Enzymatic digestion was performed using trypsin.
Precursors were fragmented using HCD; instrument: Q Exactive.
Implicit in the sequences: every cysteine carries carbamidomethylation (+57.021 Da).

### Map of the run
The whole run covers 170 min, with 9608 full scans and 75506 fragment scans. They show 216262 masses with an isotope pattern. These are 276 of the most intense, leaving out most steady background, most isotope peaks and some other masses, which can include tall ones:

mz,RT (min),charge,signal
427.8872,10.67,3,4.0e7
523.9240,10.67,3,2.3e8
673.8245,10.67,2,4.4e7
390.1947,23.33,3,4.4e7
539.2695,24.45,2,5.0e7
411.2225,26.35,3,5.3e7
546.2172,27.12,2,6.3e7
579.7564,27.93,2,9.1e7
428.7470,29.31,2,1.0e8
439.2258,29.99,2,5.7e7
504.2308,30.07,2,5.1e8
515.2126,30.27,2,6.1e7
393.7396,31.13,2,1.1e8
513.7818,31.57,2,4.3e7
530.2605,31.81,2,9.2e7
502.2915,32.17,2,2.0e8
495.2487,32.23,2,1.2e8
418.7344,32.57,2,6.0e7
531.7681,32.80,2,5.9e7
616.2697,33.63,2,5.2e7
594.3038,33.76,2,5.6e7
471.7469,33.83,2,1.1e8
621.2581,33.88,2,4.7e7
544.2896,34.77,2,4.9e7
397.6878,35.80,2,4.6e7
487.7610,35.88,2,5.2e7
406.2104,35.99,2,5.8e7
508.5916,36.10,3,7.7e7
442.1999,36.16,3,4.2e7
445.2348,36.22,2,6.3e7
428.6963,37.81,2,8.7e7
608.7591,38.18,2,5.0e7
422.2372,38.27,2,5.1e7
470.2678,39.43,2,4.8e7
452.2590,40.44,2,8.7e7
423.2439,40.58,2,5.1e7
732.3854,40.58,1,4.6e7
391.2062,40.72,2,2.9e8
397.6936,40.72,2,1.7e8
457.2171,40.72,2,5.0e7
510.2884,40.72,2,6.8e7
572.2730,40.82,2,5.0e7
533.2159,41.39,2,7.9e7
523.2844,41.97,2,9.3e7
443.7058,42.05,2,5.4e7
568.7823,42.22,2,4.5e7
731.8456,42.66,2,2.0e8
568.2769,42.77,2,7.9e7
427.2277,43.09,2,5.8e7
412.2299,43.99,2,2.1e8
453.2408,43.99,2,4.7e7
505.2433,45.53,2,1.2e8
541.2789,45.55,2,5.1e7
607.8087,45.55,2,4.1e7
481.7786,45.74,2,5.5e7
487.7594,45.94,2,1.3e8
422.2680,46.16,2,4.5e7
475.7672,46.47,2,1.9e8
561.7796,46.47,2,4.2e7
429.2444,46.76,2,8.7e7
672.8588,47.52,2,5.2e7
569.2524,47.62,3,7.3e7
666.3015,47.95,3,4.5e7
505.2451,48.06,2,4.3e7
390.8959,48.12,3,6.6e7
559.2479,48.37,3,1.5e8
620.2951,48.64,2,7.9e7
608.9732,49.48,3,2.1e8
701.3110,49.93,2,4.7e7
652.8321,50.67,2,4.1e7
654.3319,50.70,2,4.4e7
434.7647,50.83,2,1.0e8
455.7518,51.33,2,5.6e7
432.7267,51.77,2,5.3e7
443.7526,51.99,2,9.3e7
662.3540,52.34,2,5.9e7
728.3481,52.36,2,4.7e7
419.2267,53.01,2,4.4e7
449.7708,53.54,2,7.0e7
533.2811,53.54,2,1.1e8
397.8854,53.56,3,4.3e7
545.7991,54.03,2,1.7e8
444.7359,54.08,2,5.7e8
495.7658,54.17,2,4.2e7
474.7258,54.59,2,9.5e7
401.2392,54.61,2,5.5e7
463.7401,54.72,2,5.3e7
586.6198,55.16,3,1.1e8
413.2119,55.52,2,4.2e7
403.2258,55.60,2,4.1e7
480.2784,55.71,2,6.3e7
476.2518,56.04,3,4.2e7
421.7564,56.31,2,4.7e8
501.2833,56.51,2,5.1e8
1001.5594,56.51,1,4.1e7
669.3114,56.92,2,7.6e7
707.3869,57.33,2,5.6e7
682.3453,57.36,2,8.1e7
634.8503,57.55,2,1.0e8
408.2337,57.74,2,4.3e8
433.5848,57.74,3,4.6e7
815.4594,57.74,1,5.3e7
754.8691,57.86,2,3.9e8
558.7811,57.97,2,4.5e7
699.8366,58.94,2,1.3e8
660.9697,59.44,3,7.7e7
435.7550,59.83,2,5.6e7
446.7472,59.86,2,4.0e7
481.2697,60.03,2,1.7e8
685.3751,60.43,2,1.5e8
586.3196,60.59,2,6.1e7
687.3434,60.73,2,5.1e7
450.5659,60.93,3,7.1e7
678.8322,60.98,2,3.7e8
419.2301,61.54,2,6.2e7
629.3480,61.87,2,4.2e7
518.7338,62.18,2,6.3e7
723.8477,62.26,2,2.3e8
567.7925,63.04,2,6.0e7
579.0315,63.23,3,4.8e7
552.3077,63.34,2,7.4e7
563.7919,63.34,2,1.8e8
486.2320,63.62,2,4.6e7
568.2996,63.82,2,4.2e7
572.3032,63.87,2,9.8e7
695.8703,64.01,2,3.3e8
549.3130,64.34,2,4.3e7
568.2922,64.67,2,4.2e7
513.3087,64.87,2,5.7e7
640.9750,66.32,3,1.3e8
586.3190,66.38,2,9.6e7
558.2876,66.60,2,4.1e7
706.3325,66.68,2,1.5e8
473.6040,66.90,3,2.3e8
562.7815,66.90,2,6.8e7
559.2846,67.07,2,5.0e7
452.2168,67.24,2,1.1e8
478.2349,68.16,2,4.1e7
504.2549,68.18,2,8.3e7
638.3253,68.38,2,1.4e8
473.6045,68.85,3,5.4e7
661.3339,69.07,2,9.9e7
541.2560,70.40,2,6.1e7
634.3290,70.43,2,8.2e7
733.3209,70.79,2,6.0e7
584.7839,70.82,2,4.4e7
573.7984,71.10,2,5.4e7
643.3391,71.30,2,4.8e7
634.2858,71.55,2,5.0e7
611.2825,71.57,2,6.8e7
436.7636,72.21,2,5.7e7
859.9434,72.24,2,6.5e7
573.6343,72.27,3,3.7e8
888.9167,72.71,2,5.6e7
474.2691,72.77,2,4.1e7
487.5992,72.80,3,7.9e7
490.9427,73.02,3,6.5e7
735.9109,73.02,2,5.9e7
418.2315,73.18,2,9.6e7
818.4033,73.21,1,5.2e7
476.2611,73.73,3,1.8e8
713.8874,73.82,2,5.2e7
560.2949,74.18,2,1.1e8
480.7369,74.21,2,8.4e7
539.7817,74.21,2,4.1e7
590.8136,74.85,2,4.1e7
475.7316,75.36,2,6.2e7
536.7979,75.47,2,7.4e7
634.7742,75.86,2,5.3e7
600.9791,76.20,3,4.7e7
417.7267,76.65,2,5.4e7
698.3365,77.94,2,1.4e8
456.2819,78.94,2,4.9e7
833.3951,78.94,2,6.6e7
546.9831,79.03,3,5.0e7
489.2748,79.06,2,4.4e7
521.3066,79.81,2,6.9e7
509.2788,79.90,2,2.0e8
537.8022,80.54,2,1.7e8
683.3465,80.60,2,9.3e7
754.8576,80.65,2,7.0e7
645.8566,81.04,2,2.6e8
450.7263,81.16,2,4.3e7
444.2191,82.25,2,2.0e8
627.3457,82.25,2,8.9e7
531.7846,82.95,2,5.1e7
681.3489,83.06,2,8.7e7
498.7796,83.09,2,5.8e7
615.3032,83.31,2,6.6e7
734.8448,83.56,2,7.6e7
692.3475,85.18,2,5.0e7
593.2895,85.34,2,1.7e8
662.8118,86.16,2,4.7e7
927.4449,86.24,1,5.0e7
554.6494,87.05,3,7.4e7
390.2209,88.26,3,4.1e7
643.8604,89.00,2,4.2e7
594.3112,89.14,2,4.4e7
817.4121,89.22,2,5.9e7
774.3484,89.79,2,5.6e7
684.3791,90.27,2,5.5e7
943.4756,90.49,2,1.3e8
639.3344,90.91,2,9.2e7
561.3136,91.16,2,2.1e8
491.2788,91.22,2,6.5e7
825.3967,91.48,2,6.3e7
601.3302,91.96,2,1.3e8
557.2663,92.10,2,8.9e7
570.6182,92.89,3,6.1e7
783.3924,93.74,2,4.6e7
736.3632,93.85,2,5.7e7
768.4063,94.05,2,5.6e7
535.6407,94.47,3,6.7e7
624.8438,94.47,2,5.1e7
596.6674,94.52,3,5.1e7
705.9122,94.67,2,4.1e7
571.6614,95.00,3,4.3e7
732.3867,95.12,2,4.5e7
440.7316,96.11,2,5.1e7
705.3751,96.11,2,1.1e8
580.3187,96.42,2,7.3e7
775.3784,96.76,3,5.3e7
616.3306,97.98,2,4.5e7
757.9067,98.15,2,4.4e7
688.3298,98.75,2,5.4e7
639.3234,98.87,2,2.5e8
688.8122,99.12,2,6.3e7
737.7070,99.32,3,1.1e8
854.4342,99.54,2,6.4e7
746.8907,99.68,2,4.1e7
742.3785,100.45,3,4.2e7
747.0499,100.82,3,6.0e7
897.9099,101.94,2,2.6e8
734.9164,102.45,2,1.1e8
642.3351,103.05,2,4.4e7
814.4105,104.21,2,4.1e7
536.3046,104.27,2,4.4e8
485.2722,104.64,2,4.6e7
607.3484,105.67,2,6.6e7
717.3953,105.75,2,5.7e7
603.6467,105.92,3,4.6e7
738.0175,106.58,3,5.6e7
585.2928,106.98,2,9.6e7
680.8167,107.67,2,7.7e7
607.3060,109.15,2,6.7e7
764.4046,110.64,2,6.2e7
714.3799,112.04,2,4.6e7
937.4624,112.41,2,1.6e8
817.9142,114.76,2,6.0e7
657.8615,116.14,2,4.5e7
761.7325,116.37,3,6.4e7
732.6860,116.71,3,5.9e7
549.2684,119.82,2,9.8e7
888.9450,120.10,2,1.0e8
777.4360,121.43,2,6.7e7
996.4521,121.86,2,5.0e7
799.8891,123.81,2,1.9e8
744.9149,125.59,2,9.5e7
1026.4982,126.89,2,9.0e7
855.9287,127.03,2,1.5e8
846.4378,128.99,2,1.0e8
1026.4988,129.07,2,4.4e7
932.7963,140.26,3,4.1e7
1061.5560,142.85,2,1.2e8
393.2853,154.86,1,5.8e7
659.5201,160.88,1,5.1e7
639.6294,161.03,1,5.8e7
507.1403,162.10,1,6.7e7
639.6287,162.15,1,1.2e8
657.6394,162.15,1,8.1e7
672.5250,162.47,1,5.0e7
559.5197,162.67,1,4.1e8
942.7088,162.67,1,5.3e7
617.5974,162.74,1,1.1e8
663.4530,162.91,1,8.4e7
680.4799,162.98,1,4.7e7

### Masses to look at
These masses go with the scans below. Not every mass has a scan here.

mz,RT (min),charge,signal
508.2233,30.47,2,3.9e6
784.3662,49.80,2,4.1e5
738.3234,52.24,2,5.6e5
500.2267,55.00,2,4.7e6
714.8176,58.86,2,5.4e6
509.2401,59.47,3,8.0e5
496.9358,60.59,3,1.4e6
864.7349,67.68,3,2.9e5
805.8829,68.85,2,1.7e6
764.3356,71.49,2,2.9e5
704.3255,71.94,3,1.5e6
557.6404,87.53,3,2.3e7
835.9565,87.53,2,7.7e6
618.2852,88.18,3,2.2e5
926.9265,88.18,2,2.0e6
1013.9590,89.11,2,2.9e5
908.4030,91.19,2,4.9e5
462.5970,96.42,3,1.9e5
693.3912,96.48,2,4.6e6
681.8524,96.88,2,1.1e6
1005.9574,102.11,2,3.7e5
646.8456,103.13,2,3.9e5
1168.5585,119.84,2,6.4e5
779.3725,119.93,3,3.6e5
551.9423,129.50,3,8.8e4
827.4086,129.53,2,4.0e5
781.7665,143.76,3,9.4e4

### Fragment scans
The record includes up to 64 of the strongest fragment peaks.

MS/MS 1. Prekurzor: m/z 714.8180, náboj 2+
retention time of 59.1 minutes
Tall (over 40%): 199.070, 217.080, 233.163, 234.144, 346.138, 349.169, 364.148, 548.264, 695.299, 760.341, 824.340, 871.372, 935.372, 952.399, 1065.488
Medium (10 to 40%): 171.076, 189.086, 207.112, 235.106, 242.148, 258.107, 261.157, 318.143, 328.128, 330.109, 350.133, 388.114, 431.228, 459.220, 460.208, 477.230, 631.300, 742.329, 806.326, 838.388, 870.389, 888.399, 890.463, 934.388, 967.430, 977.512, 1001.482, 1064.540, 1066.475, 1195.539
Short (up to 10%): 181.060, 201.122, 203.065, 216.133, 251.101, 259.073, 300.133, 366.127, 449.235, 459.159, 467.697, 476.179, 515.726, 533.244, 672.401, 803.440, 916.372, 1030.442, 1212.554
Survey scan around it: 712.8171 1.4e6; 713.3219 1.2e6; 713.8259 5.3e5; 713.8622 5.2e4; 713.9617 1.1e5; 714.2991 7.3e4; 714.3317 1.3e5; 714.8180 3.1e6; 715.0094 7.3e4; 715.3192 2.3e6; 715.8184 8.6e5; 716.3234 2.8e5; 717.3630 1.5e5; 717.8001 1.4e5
Match: ESFLQEM(ox)AQDSK (99%)
Ions assigned: {"234.14": "y2 +SK", "349.17": "y3 +D", "548.26": "y5 +AQ", "695.30": "y6 +M(ox)", "824.34": "y7 +E", "1065.49": "y9 +LQ", "533.24": "y9++", "1212.55": "y10 +F", "217.08": "b2 +ES", "364.15": "b3 +F", "477.23": "b4 +L", "952.40": "b8", "216.13": "y2-H2O", "631.30": "y6-CH4SO", "760.34": "y7-CH4SO", "806.33": "y7-H2O", "888.40": "y8-CH4SO", "467.70": "y8-H2O++", "1001.48": "y9-CH4SO", "199.07": "b2-H2O", "346.14": "b3-H2O", "459.22": "b4-H2O", "934.39": "b8-H2O", "935.37": "b8-NH3", "189.09": "a2", "449.24": "a4", "203.07": "int. DS", "207.11": "int. SF-CO", "233.16": "int. FL-CO", "235.11": "int. SF", "242.15": "int. LQ", "258.11": "int. QE", "261.16": "int. FL", "476.18": "int. QEM(ox)A"}

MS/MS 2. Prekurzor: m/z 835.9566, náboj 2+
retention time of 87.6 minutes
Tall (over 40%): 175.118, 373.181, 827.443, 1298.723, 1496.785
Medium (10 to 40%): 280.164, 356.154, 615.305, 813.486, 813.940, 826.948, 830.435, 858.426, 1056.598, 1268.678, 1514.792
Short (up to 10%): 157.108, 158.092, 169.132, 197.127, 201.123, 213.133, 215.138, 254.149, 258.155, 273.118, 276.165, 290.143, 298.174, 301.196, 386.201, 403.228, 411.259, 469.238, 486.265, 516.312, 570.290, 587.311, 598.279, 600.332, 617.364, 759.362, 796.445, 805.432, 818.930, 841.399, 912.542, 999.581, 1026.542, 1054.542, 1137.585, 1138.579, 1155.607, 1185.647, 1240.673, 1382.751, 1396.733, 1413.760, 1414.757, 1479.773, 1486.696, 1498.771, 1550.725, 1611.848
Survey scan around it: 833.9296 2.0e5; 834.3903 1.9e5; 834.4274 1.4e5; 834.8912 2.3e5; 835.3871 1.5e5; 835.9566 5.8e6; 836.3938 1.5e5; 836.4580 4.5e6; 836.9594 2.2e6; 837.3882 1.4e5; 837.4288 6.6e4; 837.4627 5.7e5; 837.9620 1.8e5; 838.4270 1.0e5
Match: RTDLEGSVPVTIIDR (99%)
Ions assigned: {"175.12": "y1 +R", "290.14": "y2 +D", "403.23": "y3 +I", "516.31": "y4 +I", "617.36": "y5 +T", "813.49": "y7 +PV", "912.54": "y8 +V", "999.58": "y9 +S", "1056.60": "y10 +G", "1185.65": "y11 +E", "1298.72": "y12 +L", "1413.76": "y13 +D", "1514.79": "y14 +T", "258.16": "b2 +RT", "373.18": "b3 +D", "486.27": "b4 +L", "615.31": "b5 +E", "759.36": "b7 +GS", "858.43": "b8 +V", "1054.54": "b10 +PV", "1155.61": "b11 +T", "1268.68": "b12 +I", "1496.79": "b14 +ID", "157.11": "y1-H2O", "158.09": "y1-NH3", "273.12": "y2-NH3", "386.20": "y3-NH3", "600.33": "y5-NH3", "796.45": "y7-NH3", "1396.73": "y13-NH3", "356.15": "b3-NH3", "469.24": "b4-NH3", "598.28": "b5-NH3", "841.40": "b8-NH3", "1137.59": "b11-H2O", "1138.58": "b11-NH3", "1479.77": "b14-NH3", "587.31": "a5", "830.44": "a8", "826.95": "prec-H2O++", "827.44": "prec-NH3++", "169.13": "int. VP-CO", "197.13": "int. VP", "201.12": "int. VT", "215.14": "int. TI", "280.16": "int. PVT-H2O", "298.17": "int. PVT", "411.26": "int. PVTI", "1414.76": "y13 isotope"}

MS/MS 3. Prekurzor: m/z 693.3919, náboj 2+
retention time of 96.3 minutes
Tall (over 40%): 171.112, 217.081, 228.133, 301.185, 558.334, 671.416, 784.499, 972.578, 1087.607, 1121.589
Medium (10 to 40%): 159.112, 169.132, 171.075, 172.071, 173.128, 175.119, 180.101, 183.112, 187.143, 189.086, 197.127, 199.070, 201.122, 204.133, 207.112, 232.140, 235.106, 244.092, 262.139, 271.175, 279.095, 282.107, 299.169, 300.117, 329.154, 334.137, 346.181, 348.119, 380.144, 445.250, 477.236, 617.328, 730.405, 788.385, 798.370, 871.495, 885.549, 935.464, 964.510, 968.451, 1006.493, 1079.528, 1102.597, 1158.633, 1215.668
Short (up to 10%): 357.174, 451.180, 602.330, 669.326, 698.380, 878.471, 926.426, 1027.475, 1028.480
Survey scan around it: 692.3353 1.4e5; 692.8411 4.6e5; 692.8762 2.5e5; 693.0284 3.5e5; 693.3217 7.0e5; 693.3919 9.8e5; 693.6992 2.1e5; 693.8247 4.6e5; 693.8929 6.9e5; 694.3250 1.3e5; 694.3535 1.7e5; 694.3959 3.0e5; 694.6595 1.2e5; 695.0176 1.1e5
Match: GLGADSTLILVNGR (99%)
Ions assigned: {"175.12": "y1 +R", "232.14": "y2 +G", "346.18": "y3 +N", "445.25": "y4 +V", "558.33": "y5 +L", "671.42": "y6 +I", "784.50": "y7 +L", "885.55": "y8 +T", "972.58": "y9 +S", "1087.61": "y10 +D", "1158.63": "y11 +A", "1215.67": "y12 +G", "171.11": "b2 +GL", "228.13": "b3 +G", "299.17": "b4 +A", "329.15": "y3-NH3", "271.18": "a4", "171.08": "int. ST-H2O", "172.07": "int. NG", "189.09": "int. ST", "244.09": "int. GAD", "357.17": "int. LGAD"}

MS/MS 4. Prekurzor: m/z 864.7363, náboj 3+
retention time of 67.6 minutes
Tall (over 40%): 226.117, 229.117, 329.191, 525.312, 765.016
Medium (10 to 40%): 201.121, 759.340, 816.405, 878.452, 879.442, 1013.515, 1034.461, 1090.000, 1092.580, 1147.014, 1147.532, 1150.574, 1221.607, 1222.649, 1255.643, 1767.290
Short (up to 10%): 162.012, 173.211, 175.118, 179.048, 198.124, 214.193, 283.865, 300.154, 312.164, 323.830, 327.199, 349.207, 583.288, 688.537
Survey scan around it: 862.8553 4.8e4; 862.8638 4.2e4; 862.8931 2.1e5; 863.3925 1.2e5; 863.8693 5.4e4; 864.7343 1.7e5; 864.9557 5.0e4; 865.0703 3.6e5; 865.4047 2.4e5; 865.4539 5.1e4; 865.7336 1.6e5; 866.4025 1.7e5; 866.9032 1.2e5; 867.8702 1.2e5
Match: IDAPQSEQENCVAHNGSMVPVPGR (90%)
Ions assigned: {"175.12": "y1 +R", "329.19": "y3 +PG", "525.31": "y5 +PV", "1013.52": "y10", "1150.57": "y11 +H", "1221.61": "y12 +A", "1147.01": "y21++", "765.02": "y21+++", "229.12": "b2 +ID", "300.15": "b3 +A", "312.16": "y3-NH3", "201.12": "a2", "198.12": "int. PQ-CO", "226.12": "int. PQ"}

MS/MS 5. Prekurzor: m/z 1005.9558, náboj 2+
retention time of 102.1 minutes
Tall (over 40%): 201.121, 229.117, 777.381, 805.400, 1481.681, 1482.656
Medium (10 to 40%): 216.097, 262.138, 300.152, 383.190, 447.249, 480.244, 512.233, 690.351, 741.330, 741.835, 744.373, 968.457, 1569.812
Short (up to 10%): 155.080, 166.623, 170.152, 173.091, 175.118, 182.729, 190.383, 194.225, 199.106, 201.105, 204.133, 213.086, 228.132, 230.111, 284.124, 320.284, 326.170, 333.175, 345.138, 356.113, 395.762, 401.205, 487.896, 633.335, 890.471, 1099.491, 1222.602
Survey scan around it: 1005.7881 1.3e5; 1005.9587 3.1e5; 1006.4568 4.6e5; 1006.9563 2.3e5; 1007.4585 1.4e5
Match: DIATEPGNNMYPEVFADK (99%)
Ions assigned: {"262.14": "y2 +DK", "333.18": "y3 +A", "480.24": "y4 +F", "805.40": "y7 +PEV", "968.46": "y8 +Y", "1099.49": "y9 +M", "1481.68": "y13", "741.33": "y13++", "229.12": "b2 +DI", "300.15": "b3 +A", "401.21": "b4 +T", "690.35": "y6-H2O", "383.19": "b4-H2O", "512.23": "b5-H2O", "201.12": "a2", "155.08": "int. PG", "173.09": "int. AT", "284.12": "int. EPG", "326.17": "int. PEV", "741.84": "y13++ isotope"}

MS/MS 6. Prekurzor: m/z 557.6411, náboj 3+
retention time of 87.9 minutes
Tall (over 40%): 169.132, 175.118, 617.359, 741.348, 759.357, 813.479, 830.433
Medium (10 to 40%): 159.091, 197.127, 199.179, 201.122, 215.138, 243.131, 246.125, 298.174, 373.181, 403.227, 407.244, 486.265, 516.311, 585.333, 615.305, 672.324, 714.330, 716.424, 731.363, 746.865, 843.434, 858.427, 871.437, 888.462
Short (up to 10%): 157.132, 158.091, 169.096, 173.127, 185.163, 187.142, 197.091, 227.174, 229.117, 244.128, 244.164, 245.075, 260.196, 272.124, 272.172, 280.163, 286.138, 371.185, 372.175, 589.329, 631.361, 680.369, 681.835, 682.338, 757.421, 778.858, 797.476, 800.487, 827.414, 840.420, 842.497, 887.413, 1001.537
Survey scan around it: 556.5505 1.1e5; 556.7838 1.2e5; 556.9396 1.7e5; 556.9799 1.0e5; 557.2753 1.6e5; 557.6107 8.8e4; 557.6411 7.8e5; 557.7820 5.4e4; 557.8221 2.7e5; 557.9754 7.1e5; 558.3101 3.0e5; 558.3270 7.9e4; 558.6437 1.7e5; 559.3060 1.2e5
The same neutral mass as scan 2, in a different charge state and at about the same time. The peaks in common include that scan's b5, b7, b8, y1, y3, y4, y5 and y7.
Match: RTDLEGSVPVTIIDR (99%)
Ions assigned: {"175.12": "y1 +R", "403.23": "y3 +ID", "516.31": "y4 +I", "617.36": "y5 +T", "716.42": "y6 +V", "813.48": "y7 +P", "407.24": "y7++", "373.18": "b3 +RTD", "486.27": "b4 +L", "615.31": "b5 +E", "672.32": "b6 +G", "759.36": "b7 +S", "858.43": "b8 +V", "158.09": "y1-NH3", "741.35": "b7-H2O", "840.42": "b8-H2O", "731.36": "a7", "830.43": "a8", "169.13": "int. VP-CO", "173.13": "int. VT-CO", "187.14": "int. TI-CO", "197.13": "int. VP", "199.18": "int. II-CO", "201.12": "int. VT", "215.14": "int. TI", "227.17": "int. II", "229.12": "int. DL", "243.13": "int. LE", "244.13": "int. GSV", "280.16": "int. PVT-H2O", "298.17": "int. PVT"}

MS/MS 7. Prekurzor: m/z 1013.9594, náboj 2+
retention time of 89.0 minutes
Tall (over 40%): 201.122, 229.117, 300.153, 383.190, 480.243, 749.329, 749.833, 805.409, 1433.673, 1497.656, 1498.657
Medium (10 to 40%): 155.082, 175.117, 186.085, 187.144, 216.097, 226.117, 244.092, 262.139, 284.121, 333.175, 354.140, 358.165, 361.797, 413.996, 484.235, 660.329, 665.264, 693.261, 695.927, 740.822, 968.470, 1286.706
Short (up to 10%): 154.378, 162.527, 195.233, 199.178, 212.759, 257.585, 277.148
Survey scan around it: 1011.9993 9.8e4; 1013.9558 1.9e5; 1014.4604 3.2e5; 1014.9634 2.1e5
Relative to scan 5, the neutral mass is about 16.01 Da heavier. The peaks in common include scan 5's b2, b3, y2, y3, y4, y7 and y8. Shifted by that mass, divided by the ion's charge: that scan's y13++ to 749.33.
Match: DIATEPGNNM(ox)YPEVFADK (90%)
Ions assigned: {"262.14": "y2 +DK", "333.18": "y3 +A", "480.24": "y4 +F", "805.41": "y7 +PEV", "968.47": "y8 +Y", "1497.66": "y13", "749.33": "y13++", "229.12": "b2 +DI", "300.15": "b3 +A", "740.82": "y13-NH3++", "383.19": "b4-H2O", "201.12": "a2", "155.08": "int. PG", "284.12": "int. EPG", "693.26": "int. PGNNM(ox)Y", "749.83": "y13++ isotope", "1498.66": "y13 isotope"}

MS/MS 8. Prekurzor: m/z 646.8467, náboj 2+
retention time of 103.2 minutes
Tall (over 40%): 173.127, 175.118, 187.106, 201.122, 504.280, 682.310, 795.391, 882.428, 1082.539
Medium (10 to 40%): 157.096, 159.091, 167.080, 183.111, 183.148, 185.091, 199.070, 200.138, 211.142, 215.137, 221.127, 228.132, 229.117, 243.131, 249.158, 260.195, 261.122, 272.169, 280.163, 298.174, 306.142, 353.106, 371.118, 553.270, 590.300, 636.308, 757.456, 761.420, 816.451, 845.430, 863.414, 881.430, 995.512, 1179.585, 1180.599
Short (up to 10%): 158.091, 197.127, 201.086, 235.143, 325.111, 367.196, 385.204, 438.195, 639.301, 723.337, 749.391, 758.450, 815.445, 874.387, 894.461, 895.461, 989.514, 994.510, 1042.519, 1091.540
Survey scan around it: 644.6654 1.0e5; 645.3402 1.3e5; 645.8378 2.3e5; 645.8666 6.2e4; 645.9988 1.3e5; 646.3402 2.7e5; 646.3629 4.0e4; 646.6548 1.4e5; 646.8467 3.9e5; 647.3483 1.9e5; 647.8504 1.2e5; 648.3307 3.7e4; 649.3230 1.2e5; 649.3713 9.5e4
Match: IPSLSIESSFGR (99%)
Ions assigned: {"175.12": "y1 +R", "553.27": "y5", "682.31": "y6 +E", "795.39": "y7 +I", "882.43": "y8 +S", "995.51": "y9 +L", "1082.54": "y10 +S", "1179.59": "y11 +P", "590.30": "y11++", "211.14": "b2 +IP", "298.17": "b3 +S", "158.09": "y1-NH3", "280.16": "b3-H2O", "183.15": "a2", "385.20": "int. PSLS"}

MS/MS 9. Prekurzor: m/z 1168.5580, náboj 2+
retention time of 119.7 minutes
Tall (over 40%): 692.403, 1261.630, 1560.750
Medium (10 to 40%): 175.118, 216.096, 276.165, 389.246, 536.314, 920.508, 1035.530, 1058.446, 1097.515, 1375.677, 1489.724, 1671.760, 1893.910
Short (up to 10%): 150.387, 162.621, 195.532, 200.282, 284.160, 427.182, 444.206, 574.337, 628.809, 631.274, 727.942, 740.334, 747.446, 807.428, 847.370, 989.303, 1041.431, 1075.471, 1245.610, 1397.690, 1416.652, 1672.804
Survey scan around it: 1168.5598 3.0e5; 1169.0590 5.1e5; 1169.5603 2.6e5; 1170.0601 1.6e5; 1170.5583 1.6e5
Match: TNIDGFQANNPEDLDGVFITR (99%)
Ions assigned: {"175.12": "y1 +R", "276.17": "y2 +T", "389.25": "y3 +I", "536.31": "y4 +F", "692.40": "y6 +GV", "807.43": "y7 +D", "920.51": "y8 +L", "1035.53": "y9 +D", "1261.63": "y11 +PE", "1375.68": "y12 +N", "1489.72": "y13 +N", "1560.75": "y14 +A", "216.10": "b2 +TN", "444.21": "b4 +ID", "1075.47": "b10", "427.18": "b4-NH3", "1058.45": "b10-NH3"}

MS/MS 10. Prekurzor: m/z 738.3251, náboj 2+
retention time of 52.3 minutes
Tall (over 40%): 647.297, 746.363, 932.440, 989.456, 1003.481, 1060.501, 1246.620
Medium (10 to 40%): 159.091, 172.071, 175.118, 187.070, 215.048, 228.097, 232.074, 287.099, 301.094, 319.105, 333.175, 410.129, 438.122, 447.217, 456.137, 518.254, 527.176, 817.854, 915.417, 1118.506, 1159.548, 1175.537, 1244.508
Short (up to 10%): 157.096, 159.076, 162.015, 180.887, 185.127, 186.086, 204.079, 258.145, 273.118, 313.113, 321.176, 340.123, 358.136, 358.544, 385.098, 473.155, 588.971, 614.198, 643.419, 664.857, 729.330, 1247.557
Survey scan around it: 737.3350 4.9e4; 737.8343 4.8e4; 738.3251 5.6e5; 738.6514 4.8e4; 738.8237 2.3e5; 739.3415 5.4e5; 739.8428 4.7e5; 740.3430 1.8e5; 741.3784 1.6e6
Match: ADNGDAWVEANGEK (99%)
Ions assigned: {"333.18": "y3 +GEK", "447.22": "y4 +N", "518.25": "y5 +A", "647.30": "y6 +E", "746.36": "y7 +V", "932.44": "y8 +W", "1003.48": "y9 +A", "1118.51": "y10 +D", "1175.54": "y11 +G", "187.07": "b2 +AD", "358.14": "b4 +NG", "473.16": "b5 +D", "258.15": "y2-H2O", "915.42": "y8-NH3", "340.12": "b4-H2O", "456.14": "b5-NH3", "527.18": "b6-NH3", "159.08": "a2", "273.12": "a3", "172.07": "int. NG", "186.09": "int. AN", "287.10": "int. DNG", "159.09": "Imm-W"}

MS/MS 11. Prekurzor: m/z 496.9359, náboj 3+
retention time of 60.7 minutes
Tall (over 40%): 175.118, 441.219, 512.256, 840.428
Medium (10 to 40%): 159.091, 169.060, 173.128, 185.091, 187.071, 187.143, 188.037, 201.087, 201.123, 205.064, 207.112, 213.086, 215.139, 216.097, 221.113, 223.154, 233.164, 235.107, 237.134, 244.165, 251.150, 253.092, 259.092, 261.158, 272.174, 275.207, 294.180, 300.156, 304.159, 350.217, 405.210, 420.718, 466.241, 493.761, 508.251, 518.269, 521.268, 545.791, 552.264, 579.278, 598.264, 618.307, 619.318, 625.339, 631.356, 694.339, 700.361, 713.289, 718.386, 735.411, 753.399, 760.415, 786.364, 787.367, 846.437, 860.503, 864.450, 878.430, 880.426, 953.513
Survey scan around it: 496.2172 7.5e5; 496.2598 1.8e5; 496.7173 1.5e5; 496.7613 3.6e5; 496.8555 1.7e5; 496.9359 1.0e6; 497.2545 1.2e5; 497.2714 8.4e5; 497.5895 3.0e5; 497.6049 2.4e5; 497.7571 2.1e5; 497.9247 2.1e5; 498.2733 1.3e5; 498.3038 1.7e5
Match: EGLVHISQIAHER (99%)
Ions assigned: {"175.12": "y1 +R", "304.16": "y2 +E", "441.22": "y3 +H", "221.11": "y3++", "512.26": "y4 +A", "625.34": "y5 +I", "753.40": "y6 +Q", "840.43": "y7 +S", "420.72": "y7++", "953.51": "y8 +I", "545.79": "y9++ +H", "187.07": "b2 +EG", "300.16": "b3 +L", "864.45": "b8", "169.06": "b2-H2O", "518.27": "b5-H2O", "631.36": "b6-H2O", "718.39": "b7-H2O", "846.44": "b8-H2O", "173.13": "int. IS-CO", "201.12": "int. IS", "216.10": "int. SQ", "223.15": "int. HI-CO", "237.13": "int. VH", "251.15": "int. HI", "350.22": "int. LVH", "466.24": "int. HISQ"}

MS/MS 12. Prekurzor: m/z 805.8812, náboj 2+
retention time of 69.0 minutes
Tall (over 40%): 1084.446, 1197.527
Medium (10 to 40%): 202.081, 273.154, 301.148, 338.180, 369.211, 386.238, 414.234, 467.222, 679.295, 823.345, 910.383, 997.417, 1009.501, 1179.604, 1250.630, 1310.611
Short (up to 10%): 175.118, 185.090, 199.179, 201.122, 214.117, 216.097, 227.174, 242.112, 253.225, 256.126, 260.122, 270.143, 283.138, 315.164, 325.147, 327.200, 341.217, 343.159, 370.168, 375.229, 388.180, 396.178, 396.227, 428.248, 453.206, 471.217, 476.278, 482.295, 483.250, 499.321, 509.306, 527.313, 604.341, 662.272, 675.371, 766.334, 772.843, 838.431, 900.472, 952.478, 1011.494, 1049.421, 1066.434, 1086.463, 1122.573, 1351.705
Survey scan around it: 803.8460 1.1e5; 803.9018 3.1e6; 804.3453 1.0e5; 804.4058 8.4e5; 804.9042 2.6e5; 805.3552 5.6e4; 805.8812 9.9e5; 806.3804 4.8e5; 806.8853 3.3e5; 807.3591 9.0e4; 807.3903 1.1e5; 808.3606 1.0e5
Match: SGGVLLSSSGSPDEYR (90%)
Ions assigned: {"175.12": "y1 +R", "338.18": "y2 +Y", "467.22": "y3 +E", "679.30": "y5 +PD", "766.33": "y6 +S", "823.35": "y7 +G", "910.38": "y8 +S", "997.42": "y9 +S", "1084.45": "y10 +S", "1197.53": "y11 +L", "1310.61": "y12 +L", "202.08": "b3 +SGG", "301.15": "b4 +V", "414.23": "b5 +L", "527.31": "b6 +L", "662.27": "y5-NH3", "1066.43": "y10-H2O", "283.14": "b4-H2O", "396.23": "b5-H2O", "509.31": "b6-H2O", "1011.49": "b12-H2O", "273.15": "a4", "386.24": "a5", "499.32": "a6", "185.09": "int. SP", "199.18": "int. LL-CO", "201.12": "int. LS", "214.12": "int. GGV", "227.17": "int. LL", "242.11": "int. GSP", "327.20": "int. GGVL"}

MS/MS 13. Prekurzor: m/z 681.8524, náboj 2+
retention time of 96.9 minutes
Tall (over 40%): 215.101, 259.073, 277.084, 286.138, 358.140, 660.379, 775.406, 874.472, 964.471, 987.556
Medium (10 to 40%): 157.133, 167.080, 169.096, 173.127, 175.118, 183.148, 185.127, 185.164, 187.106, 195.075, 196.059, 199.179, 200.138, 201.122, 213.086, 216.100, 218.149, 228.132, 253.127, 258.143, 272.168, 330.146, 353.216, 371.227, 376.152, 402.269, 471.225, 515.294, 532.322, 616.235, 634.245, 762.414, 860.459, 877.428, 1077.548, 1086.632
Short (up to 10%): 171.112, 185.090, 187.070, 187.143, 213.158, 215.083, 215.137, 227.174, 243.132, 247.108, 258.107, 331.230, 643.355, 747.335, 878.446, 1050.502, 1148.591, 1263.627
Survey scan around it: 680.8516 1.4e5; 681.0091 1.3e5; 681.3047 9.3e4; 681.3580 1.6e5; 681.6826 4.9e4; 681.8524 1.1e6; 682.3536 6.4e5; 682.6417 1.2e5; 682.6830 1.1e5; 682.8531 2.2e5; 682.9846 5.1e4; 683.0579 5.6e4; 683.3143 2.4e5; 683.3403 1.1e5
Match: VDALSDTMQAIAK (99%)
Ions assigned: {"218.15": "y2 +AK", "331.23": "y3 +I", "402.27": "y4 +A", "762.41": "y7 +TMQ", "964.47": "y9 +SD", "1077.55": "y10 +L", "1148.59": "y11 +A", "1263.63": "y12 +D", "215.10": "b2 +VD", "286.14": "b3 +A", "200.14": "y2-H2O", "201.12": "y2-NH3", "187.11": "a2", "258.14": "a3"}

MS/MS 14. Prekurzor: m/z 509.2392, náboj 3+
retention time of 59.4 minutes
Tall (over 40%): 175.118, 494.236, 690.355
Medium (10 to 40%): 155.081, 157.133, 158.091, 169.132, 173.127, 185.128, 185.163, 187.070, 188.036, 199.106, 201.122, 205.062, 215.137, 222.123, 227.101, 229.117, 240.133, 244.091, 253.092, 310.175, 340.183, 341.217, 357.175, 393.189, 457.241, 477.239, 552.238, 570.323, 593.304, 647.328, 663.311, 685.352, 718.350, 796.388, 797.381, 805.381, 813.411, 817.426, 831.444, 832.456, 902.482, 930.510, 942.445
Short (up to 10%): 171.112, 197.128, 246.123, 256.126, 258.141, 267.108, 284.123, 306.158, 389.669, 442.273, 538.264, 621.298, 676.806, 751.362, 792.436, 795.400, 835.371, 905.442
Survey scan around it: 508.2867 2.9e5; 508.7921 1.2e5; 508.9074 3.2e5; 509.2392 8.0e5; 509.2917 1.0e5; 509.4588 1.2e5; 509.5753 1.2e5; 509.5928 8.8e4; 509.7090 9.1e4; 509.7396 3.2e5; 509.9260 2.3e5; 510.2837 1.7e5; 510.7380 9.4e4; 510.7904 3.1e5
Match: PEDLEHDPVTSMR (98%)
Ions assigned: {"175.12": "y1 +R", "306.16": "y2 +M", "393.19": "y3 +S", "494.24": "y4 +T", "593.30": "y5 +V", "690.36": "y6 +P", "805.38": "y7 +D", "942.45": "y8 +H", "227.10": "b2 +PE", "158.09": "y1-NH3", "199.11": "a2"}

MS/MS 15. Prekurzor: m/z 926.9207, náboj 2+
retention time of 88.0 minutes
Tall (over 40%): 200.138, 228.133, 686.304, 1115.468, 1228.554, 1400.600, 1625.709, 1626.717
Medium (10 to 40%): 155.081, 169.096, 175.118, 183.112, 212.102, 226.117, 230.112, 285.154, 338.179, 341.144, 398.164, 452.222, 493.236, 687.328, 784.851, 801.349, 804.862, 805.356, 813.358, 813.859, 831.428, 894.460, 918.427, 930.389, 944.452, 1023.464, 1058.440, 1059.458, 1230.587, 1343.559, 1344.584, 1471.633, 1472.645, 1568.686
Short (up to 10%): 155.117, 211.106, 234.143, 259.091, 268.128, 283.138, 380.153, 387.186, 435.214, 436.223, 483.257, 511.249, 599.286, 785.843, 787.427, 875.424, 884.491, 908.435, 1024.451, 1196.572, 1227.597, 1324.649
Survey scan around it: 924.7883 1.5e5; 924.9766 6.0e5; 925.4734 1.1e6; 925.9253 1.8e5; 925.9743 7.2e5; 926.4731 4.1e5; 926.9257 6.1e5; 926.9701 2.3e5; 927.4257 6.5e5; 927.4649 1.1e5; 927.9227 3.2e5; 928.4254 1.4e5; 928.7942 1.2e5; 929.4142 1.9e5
Match: NIGPAGDLGQEDSFNYR (90%)
Ions assigned: {"175.12": "y1 +R", "338.18": "y2 +Y", "452.22": "y3 +N", "599.29": "y4 +F", "801.35": "y6 +DS", "930.39": "y7 +E", "1058.44": "y8 +Q", "1115.47": "y9 +G", "1228.55": "y10 +L", "1400.60": "y12 +GD", "1471.63": "y13 +A", "1568.69": "y14 +P", "784.85": "y14++", "1625.71": "y15 +G", "813.36": "y15++", "228.13": "b2 +NI", "285.15": "b3 +G", "211.11": "b2-NH3", "268.13": "b3-NH3", "493.24": "b6-NH3", "200.14": "a2", "155.08": "int. GP", "169.10": "int. PA", "226.12": "int. GPA", "283.14": "int. GPAG", "341.14": "int. PAGD", "511.25": "int. PAGDLG", "813.86": "y15++ isotope", "1472.65": "y13 isotope", "1626.72": "y15 isotope"}

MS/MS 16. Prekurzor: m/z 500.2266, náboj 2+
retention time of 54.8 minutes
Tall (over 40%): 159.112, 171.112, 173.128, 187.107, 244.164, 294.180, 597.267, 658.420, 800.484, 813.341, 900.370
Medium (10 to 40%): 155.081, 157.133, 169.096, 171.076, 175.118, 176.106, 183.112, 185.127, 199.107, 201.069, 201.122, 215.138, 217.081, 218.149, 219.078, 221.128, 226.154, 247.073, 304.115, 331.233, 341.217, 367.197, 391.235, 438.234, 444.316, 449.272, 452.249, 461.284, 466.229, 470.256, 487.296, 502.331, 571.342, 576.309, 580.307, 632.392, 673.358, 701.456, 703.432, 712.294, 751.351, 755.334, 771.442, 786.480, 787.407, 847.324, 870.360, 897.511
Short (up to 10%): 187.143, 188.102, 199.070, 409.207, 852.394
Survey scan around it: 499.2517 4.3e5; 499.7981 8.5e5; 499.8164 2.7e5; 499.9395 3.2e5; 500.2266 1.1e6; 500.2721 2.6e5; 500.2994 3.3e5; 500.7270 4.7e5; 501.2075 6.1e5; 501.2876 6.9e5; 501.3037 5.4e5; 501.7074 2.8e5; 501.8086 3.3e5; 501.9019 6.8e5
Match: VSTDMGDFK (99%)
Ions assigned: {"294.18": "y2 +FK", "409.21": "y3 +D", "466.23": "y4 +G", "597.27": "y5 +M", "712.29": "y6 +D", "813.34": "y7 +T", "900.37": "y8 +S", "187.11": "b2 +VS", "169.10": "b2-H2O", "159.11": "a2"}

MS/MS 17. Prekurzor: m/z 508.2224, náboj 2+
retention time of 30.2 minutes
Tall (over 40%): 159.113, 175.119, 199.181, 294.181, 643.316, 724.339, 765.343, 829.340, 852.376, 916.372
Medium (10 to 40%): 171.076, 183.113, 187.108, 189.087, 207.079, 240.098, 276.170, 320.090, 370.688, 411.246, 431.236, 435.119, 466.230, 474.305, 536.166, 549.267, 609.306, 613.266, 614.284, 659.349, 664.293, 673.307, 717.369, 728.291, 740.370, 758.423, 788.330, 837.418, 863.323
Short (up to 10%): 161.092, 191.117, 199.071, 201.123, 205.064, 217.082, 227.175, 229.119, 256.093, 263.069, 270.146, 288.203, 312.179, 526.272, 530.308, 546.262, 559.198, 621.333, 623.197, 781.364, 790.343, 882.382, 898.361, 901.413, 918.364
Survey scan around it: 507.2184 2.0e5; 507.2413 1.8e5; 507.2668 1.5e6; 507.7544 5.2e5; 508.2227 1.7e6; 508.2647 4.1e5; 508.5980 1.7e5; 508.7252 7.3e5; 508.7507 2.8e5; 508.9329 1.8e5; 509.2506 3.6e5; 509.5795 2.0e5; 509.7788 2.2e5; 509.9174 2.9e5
Against scan 16, the neutral mass is about 15.99 Da heavier. The peaks in common include that scan's b2, y2 and y4. Moved by the same mass: that scan's y5 to 613.27, y6 to 728.29, y7 to 829.34, y8 to 916.37.
Match: VSTDM(ox)GDFK (99%)
Ions assigned: {"294.18": "y2 +FK", "466.23": "y4 +GD", "613.27": "y5 +M(ox)", "728.29": "y6 +D", "829.34": "y7 +T", "916.37": "y8 +S", "187.11": "b2 +VS", "276.17": "y2-H2O", "549.27": "y5-CH4SO", "664.29": "y6-CH4SO", "765.34": "y7-CH4SO", "852.38": "y8-CH4SO", "898.36": "y8-H2O", "270.15": "b3-H2O", "159.11": "a2", "320.09": "int. DM(ox)G", "435.12": "int. DM(ox)GD"}

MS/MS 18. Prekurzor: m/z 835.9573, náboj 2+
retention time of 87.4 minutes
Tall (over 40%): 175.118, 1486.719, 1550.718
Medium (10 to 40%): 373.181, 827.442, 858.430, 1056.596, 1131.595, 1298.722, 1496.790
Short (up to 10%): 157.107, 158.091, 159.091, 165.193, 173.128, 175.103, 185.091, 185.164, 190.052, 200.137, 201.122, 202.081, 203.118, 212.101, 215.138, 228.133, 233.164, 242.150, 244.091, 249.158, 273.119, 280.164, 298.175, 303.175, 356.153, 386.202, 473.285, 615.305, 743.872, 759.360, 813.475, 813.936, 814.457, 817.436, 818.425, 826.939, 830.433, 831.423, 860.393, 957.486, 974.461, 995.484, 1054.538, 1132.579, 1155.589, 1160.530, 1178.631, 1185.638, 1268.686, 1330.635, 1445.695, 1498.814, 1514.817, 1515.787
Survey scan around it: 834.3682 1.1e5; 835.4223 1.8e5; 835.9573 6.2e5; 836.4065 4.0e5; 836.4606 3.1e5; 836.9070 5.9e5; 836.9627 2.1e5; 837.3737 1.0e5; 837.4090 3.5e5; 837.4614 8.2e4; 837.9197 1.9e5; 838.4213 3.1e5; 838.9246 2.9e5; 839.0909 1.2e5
Same precursor as scan 2 and at about the same time. Shared peaks include scan 2's b12, b14, y1, y7, y10, y11, y12 and y14.
Match: RTDLEGSVPVTIIDR (99%)
Ions assigned: {"175.12": "y1 +R", "813.48": "y7", "1056.60": "y10 +GSV", "1185.64": "y11 +E", "1298.72": "y12 +L", "1514.82": "y14 +TD", "373.18": "b3 +RTD", "615.31": "b5 +LE", "759.36": "b7 +GS", "858.43": "b8 +V", "1054.54": "b10 +PV", "1155.59": "b11 +T", "1268.69": "b12 +I", "1496.79": "b14 +ID", "157.11": "y1-H2O", "158.09": "y1-NH3", "273.12": "y2-NH3", "386.20": "y3-NH3", "356.15": "b3-NH3", "830.43": "a8", "826.94": "prec-H2O++", "827.44": "prec-NH3++", "173.13": "int. VT-CO", "201.12": "int. VT", "215.14": "int. TI", "280.16": "int. PVT-H2O", "298.18": "int. PVT"}

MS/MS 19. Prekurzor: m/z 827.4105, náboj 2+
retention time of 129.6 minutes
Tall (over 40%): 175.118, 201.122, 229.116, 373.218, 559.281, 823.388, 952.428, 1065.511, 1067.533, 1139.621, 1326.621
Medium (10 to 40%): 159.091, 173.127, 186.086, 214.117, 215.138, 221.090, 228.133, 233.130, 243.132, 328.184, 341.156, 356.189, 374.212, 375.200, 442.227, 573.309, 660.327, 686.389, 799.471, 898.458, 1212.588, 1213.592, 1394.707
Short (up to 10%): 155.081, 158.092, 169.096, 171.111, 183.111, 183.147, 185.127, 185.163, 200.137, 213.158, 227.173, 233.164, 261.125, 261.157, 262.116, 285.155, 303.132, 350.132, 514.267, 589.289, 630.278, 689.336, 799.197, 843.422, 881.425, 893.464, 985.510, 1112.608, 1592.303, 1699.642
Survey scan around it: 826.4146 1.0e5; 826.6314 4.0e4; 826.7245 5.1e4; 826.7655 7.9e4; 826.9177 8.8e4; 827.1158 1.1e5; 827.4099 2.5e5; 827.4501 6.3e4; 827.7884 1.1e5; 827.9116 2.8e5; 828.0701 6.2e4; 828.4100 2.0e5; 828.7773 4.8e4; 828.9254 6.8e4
Match: DLVNFLEYTGEPTR (99%)
Ions assigned: {"175.12": "y1 +R", "373.22": "y3 +PT", "559.28": "y5 +GE", "660.33": "y6 +T", "823.39": "y7 +Y", "952.43": "y8 +E", "1065.51": "y9 +L", "1212.59": "y10 +F", "1326.62": "y11 +N", "229.12": "b2 +DL", "328.18": "b3 +V", "442.23": "b4 +N", "589.29": "b5 +F", "158.09": "y1-NH3", "356.19": "y3-NH3", "201.12": "a2", "185.16": "int. LV-CO", "213.16": "int. LV", "214.12": "int. VN", "215.14": "int. LE-CO", "233.16": "int. FL-CO", "243.13": "int. LE", "261.16": "int. FL", "262.12": "int. NF", "375.20": "int. NFL", "1213.59": "y10 isotope"}

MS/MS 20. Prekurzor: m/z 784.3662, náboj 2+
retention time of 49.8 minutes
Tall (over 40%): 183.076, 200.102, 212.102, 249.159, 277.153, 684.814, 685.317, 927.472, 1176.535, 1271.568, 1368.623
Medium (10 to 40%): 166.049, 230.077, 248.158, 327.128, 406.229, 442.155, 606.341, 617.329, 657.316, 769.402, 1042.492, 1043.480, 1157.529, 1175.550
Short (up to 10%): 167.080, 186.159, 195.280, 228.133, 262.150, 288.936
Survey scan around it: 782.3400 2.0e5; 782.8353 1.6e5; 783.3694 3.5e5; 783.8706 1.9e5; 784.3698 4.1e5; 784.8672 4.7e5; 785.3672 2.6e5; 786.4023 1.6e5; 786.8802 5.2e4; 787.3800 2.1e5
Match: AQPNDDGTYSLTGTK (99%)
Ions assigned: {"248.16": "y2 +TK", "406.23": "y4 +TG", "606.34": "y6 +SL", "769.40": "y7 +Y", "927.47": "y9 +GT", "1042.49": "y10 +D", "1157.53": "y11 +D", "1271.57": "y12 +N", "1368.62": "y13 +P", "684.81": "y13++", "200.10": "b2 +AQ", "183.08": "b2-NH3", "212.10": "int. PN", "230.08": "int. ND", "327.13": "int. PND", "442.16": "int. PNDD", "685.32": "y13++ isotope"}

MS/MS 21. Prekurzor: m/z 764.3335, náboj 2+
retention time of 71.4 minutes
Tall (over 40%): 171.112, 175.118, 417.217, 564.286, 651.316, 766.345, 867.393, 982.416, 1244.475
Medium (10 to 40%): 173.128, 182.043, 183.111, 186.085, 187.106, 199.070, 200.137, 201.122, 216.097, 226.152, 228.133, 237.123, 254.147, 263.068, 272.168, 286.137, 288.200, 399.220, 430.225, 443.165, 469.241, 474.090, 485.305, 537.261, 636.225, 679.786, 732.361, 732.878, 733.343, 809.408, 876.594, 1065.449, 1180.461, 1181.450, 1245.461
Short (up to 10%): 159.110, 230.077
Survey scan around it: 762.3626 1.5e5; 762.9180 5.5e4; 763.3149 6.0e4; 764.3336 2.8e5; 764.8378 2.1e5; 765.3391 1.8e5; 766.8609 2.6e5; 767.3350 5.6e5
Match: IGLDM(ox)DTDSFGGQR (90%)
Ions assigned: {"175.12": "y1 +R", "417.22": "y4 +GGQ", "564.29": "y5 +F", "651.32": "y6 +S", "766.35": "y7 +D", "867.39": "y8 +T", "982.42": "y9 +D", "1244.48": "y11 +DM(ox)", "171.11": "b2 +IG", "399.22": "b4 +LD", "1065.45": "y10-CH4SO", "186.09": "int. GQ", "263.07": "int. DM(ox)", "286.14": "int. GLD"}

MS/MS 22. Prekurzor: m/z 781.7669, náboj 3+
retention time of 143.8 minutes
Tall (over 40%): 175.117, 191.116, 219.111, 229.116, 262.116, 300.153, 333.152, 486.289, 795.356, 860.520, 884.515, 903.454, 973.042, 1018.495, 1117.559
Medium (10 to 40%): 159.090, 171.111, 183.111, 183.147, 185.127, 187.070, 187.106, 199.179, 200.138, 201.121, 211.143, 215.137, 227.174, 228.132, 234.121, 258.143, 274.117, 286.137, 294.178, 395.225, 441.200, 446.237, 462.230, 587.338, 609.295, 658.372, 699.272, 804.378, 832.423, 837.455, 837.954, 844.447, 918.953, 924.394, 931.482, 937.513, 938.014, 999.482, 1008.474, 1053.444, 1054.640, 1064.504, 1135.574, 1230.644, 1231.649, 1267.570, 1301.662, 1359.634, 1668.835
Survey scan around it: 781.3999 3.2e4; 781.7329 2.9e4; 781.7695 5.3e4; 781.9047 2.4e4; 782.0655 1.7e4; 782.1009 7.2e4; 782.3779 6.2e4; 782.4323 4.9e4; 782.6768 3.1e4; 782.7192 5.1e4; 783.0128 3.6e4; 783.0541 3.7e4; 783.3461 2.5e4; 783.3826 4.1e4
Match: LDAVASLPTRDEALAQLLATFK (90%)
Ions assigned: {"294.18": "y2 +FK", "395.23": "y3 +T", "837.46": "y15++", "937.51": "y17++ +SL", "229.12": "b2 +LD", "300.15": "b3 +A", "201.12": "a2", "837.95": "y15++ isotope", "938.01": "y17++ isotope"}

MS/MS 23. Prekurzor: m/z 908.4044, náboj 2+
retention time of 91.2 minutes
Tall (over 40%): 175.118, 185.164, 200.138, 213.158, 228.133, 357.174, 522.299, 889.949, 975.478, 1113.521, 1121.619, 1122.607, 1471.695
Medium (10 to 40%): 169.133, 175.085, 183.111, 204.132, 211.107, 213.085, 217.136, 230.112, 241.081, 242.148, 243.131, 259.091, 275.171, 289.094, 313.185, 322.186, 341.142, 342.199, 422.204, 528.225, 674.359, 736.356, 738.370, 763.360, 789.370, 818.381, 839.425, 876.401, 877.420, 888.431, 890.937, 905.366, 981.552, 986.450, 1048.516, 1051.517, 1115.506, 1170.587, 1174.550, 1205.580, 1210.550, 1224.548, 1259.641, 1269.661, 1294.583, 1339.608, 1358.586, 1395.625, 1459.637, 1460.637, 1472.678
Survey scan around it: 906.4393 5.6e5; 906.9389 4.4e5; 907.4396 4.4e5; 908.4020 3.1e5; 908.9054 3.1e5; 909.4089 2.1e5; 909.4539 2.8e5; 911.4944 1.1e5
Match: NLETNEEM(ox)TTDSIFR (99%)
Ions assigned: {"175.12": "y1 +R", "322.19": "y2 +F", "522.30": "y4 +SI", "738.37": "y6 +TD", "839.43": "y7 +T", "986.45": "y8 +M(ox)", "1115.51": "y9 +E", "1358.59": "y11 +NE", "1459.64": "y12 +T", "228.13": "b2 +NL", "357.17": "b3 +E", "1294.58": "y11-CH4SO", "1395.63": "y12-CH4SO", "211.11": "b2-NH3", "200.14": "a2", "876.40": "prec-CH4SO++"}

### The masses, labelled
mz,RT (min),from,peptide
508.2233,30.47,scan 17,VSTDM(ox)GDFK
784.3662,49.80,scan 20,AQPNDDGTYSLTGTK
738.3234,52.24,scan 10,ADNGDAWVEANGEK
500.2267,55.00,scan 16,VSTDMGDFK
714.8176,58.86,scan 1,ESFLQEM(ox)AQDSK
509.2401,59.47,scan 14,PEDLEHDPVTSMR
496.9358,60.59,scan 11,EGLVHISQIAHER
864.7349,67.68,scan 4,IDAPQSEQENCVAHNGSMVPVPGR
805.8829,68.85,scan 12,SGGVLLSSSGSPDEYR
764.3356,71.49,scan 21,IGLDM(ox)DTDSFGGQR
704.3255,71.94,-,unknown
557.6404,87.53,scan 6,RTDLEGSVPVTIIDR
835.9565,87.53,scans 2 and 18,RTDLEGSVPVTIIDR
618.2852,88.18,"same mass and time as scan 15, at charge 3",NIGPAGDLGQEDSFNYR
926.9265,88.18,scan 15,NIGPAGDLGQEDSFNYR
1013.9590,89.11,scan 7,DIATEPGNNM(ox)YPEVFADK
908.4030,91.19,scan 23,NLETNEEM(ox)TTDSIFR
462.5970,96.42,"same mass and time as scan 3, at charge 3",GLGADSTLILVNGR
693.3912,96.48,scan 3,GLGADSTLILVNGR
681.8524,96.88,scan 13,VDALSDTMQAIAK
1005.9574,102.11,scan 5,DIATEPGNNMYPEVFADK
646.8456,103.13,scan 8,IPSLSIESSFGR
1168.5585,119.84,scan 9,TNIDGFQANNPEDLDGVFITR
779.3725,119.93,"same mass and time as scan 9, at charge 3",TNIDGFQANNPEDLDGVFITR
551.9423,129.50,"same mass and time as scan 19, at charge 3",DLVNFLEYTGEPTR
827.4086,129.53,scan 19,DLVNFLEYTGEPTR
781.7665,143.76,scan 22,LDAVASLPTRDEALAQLLATFK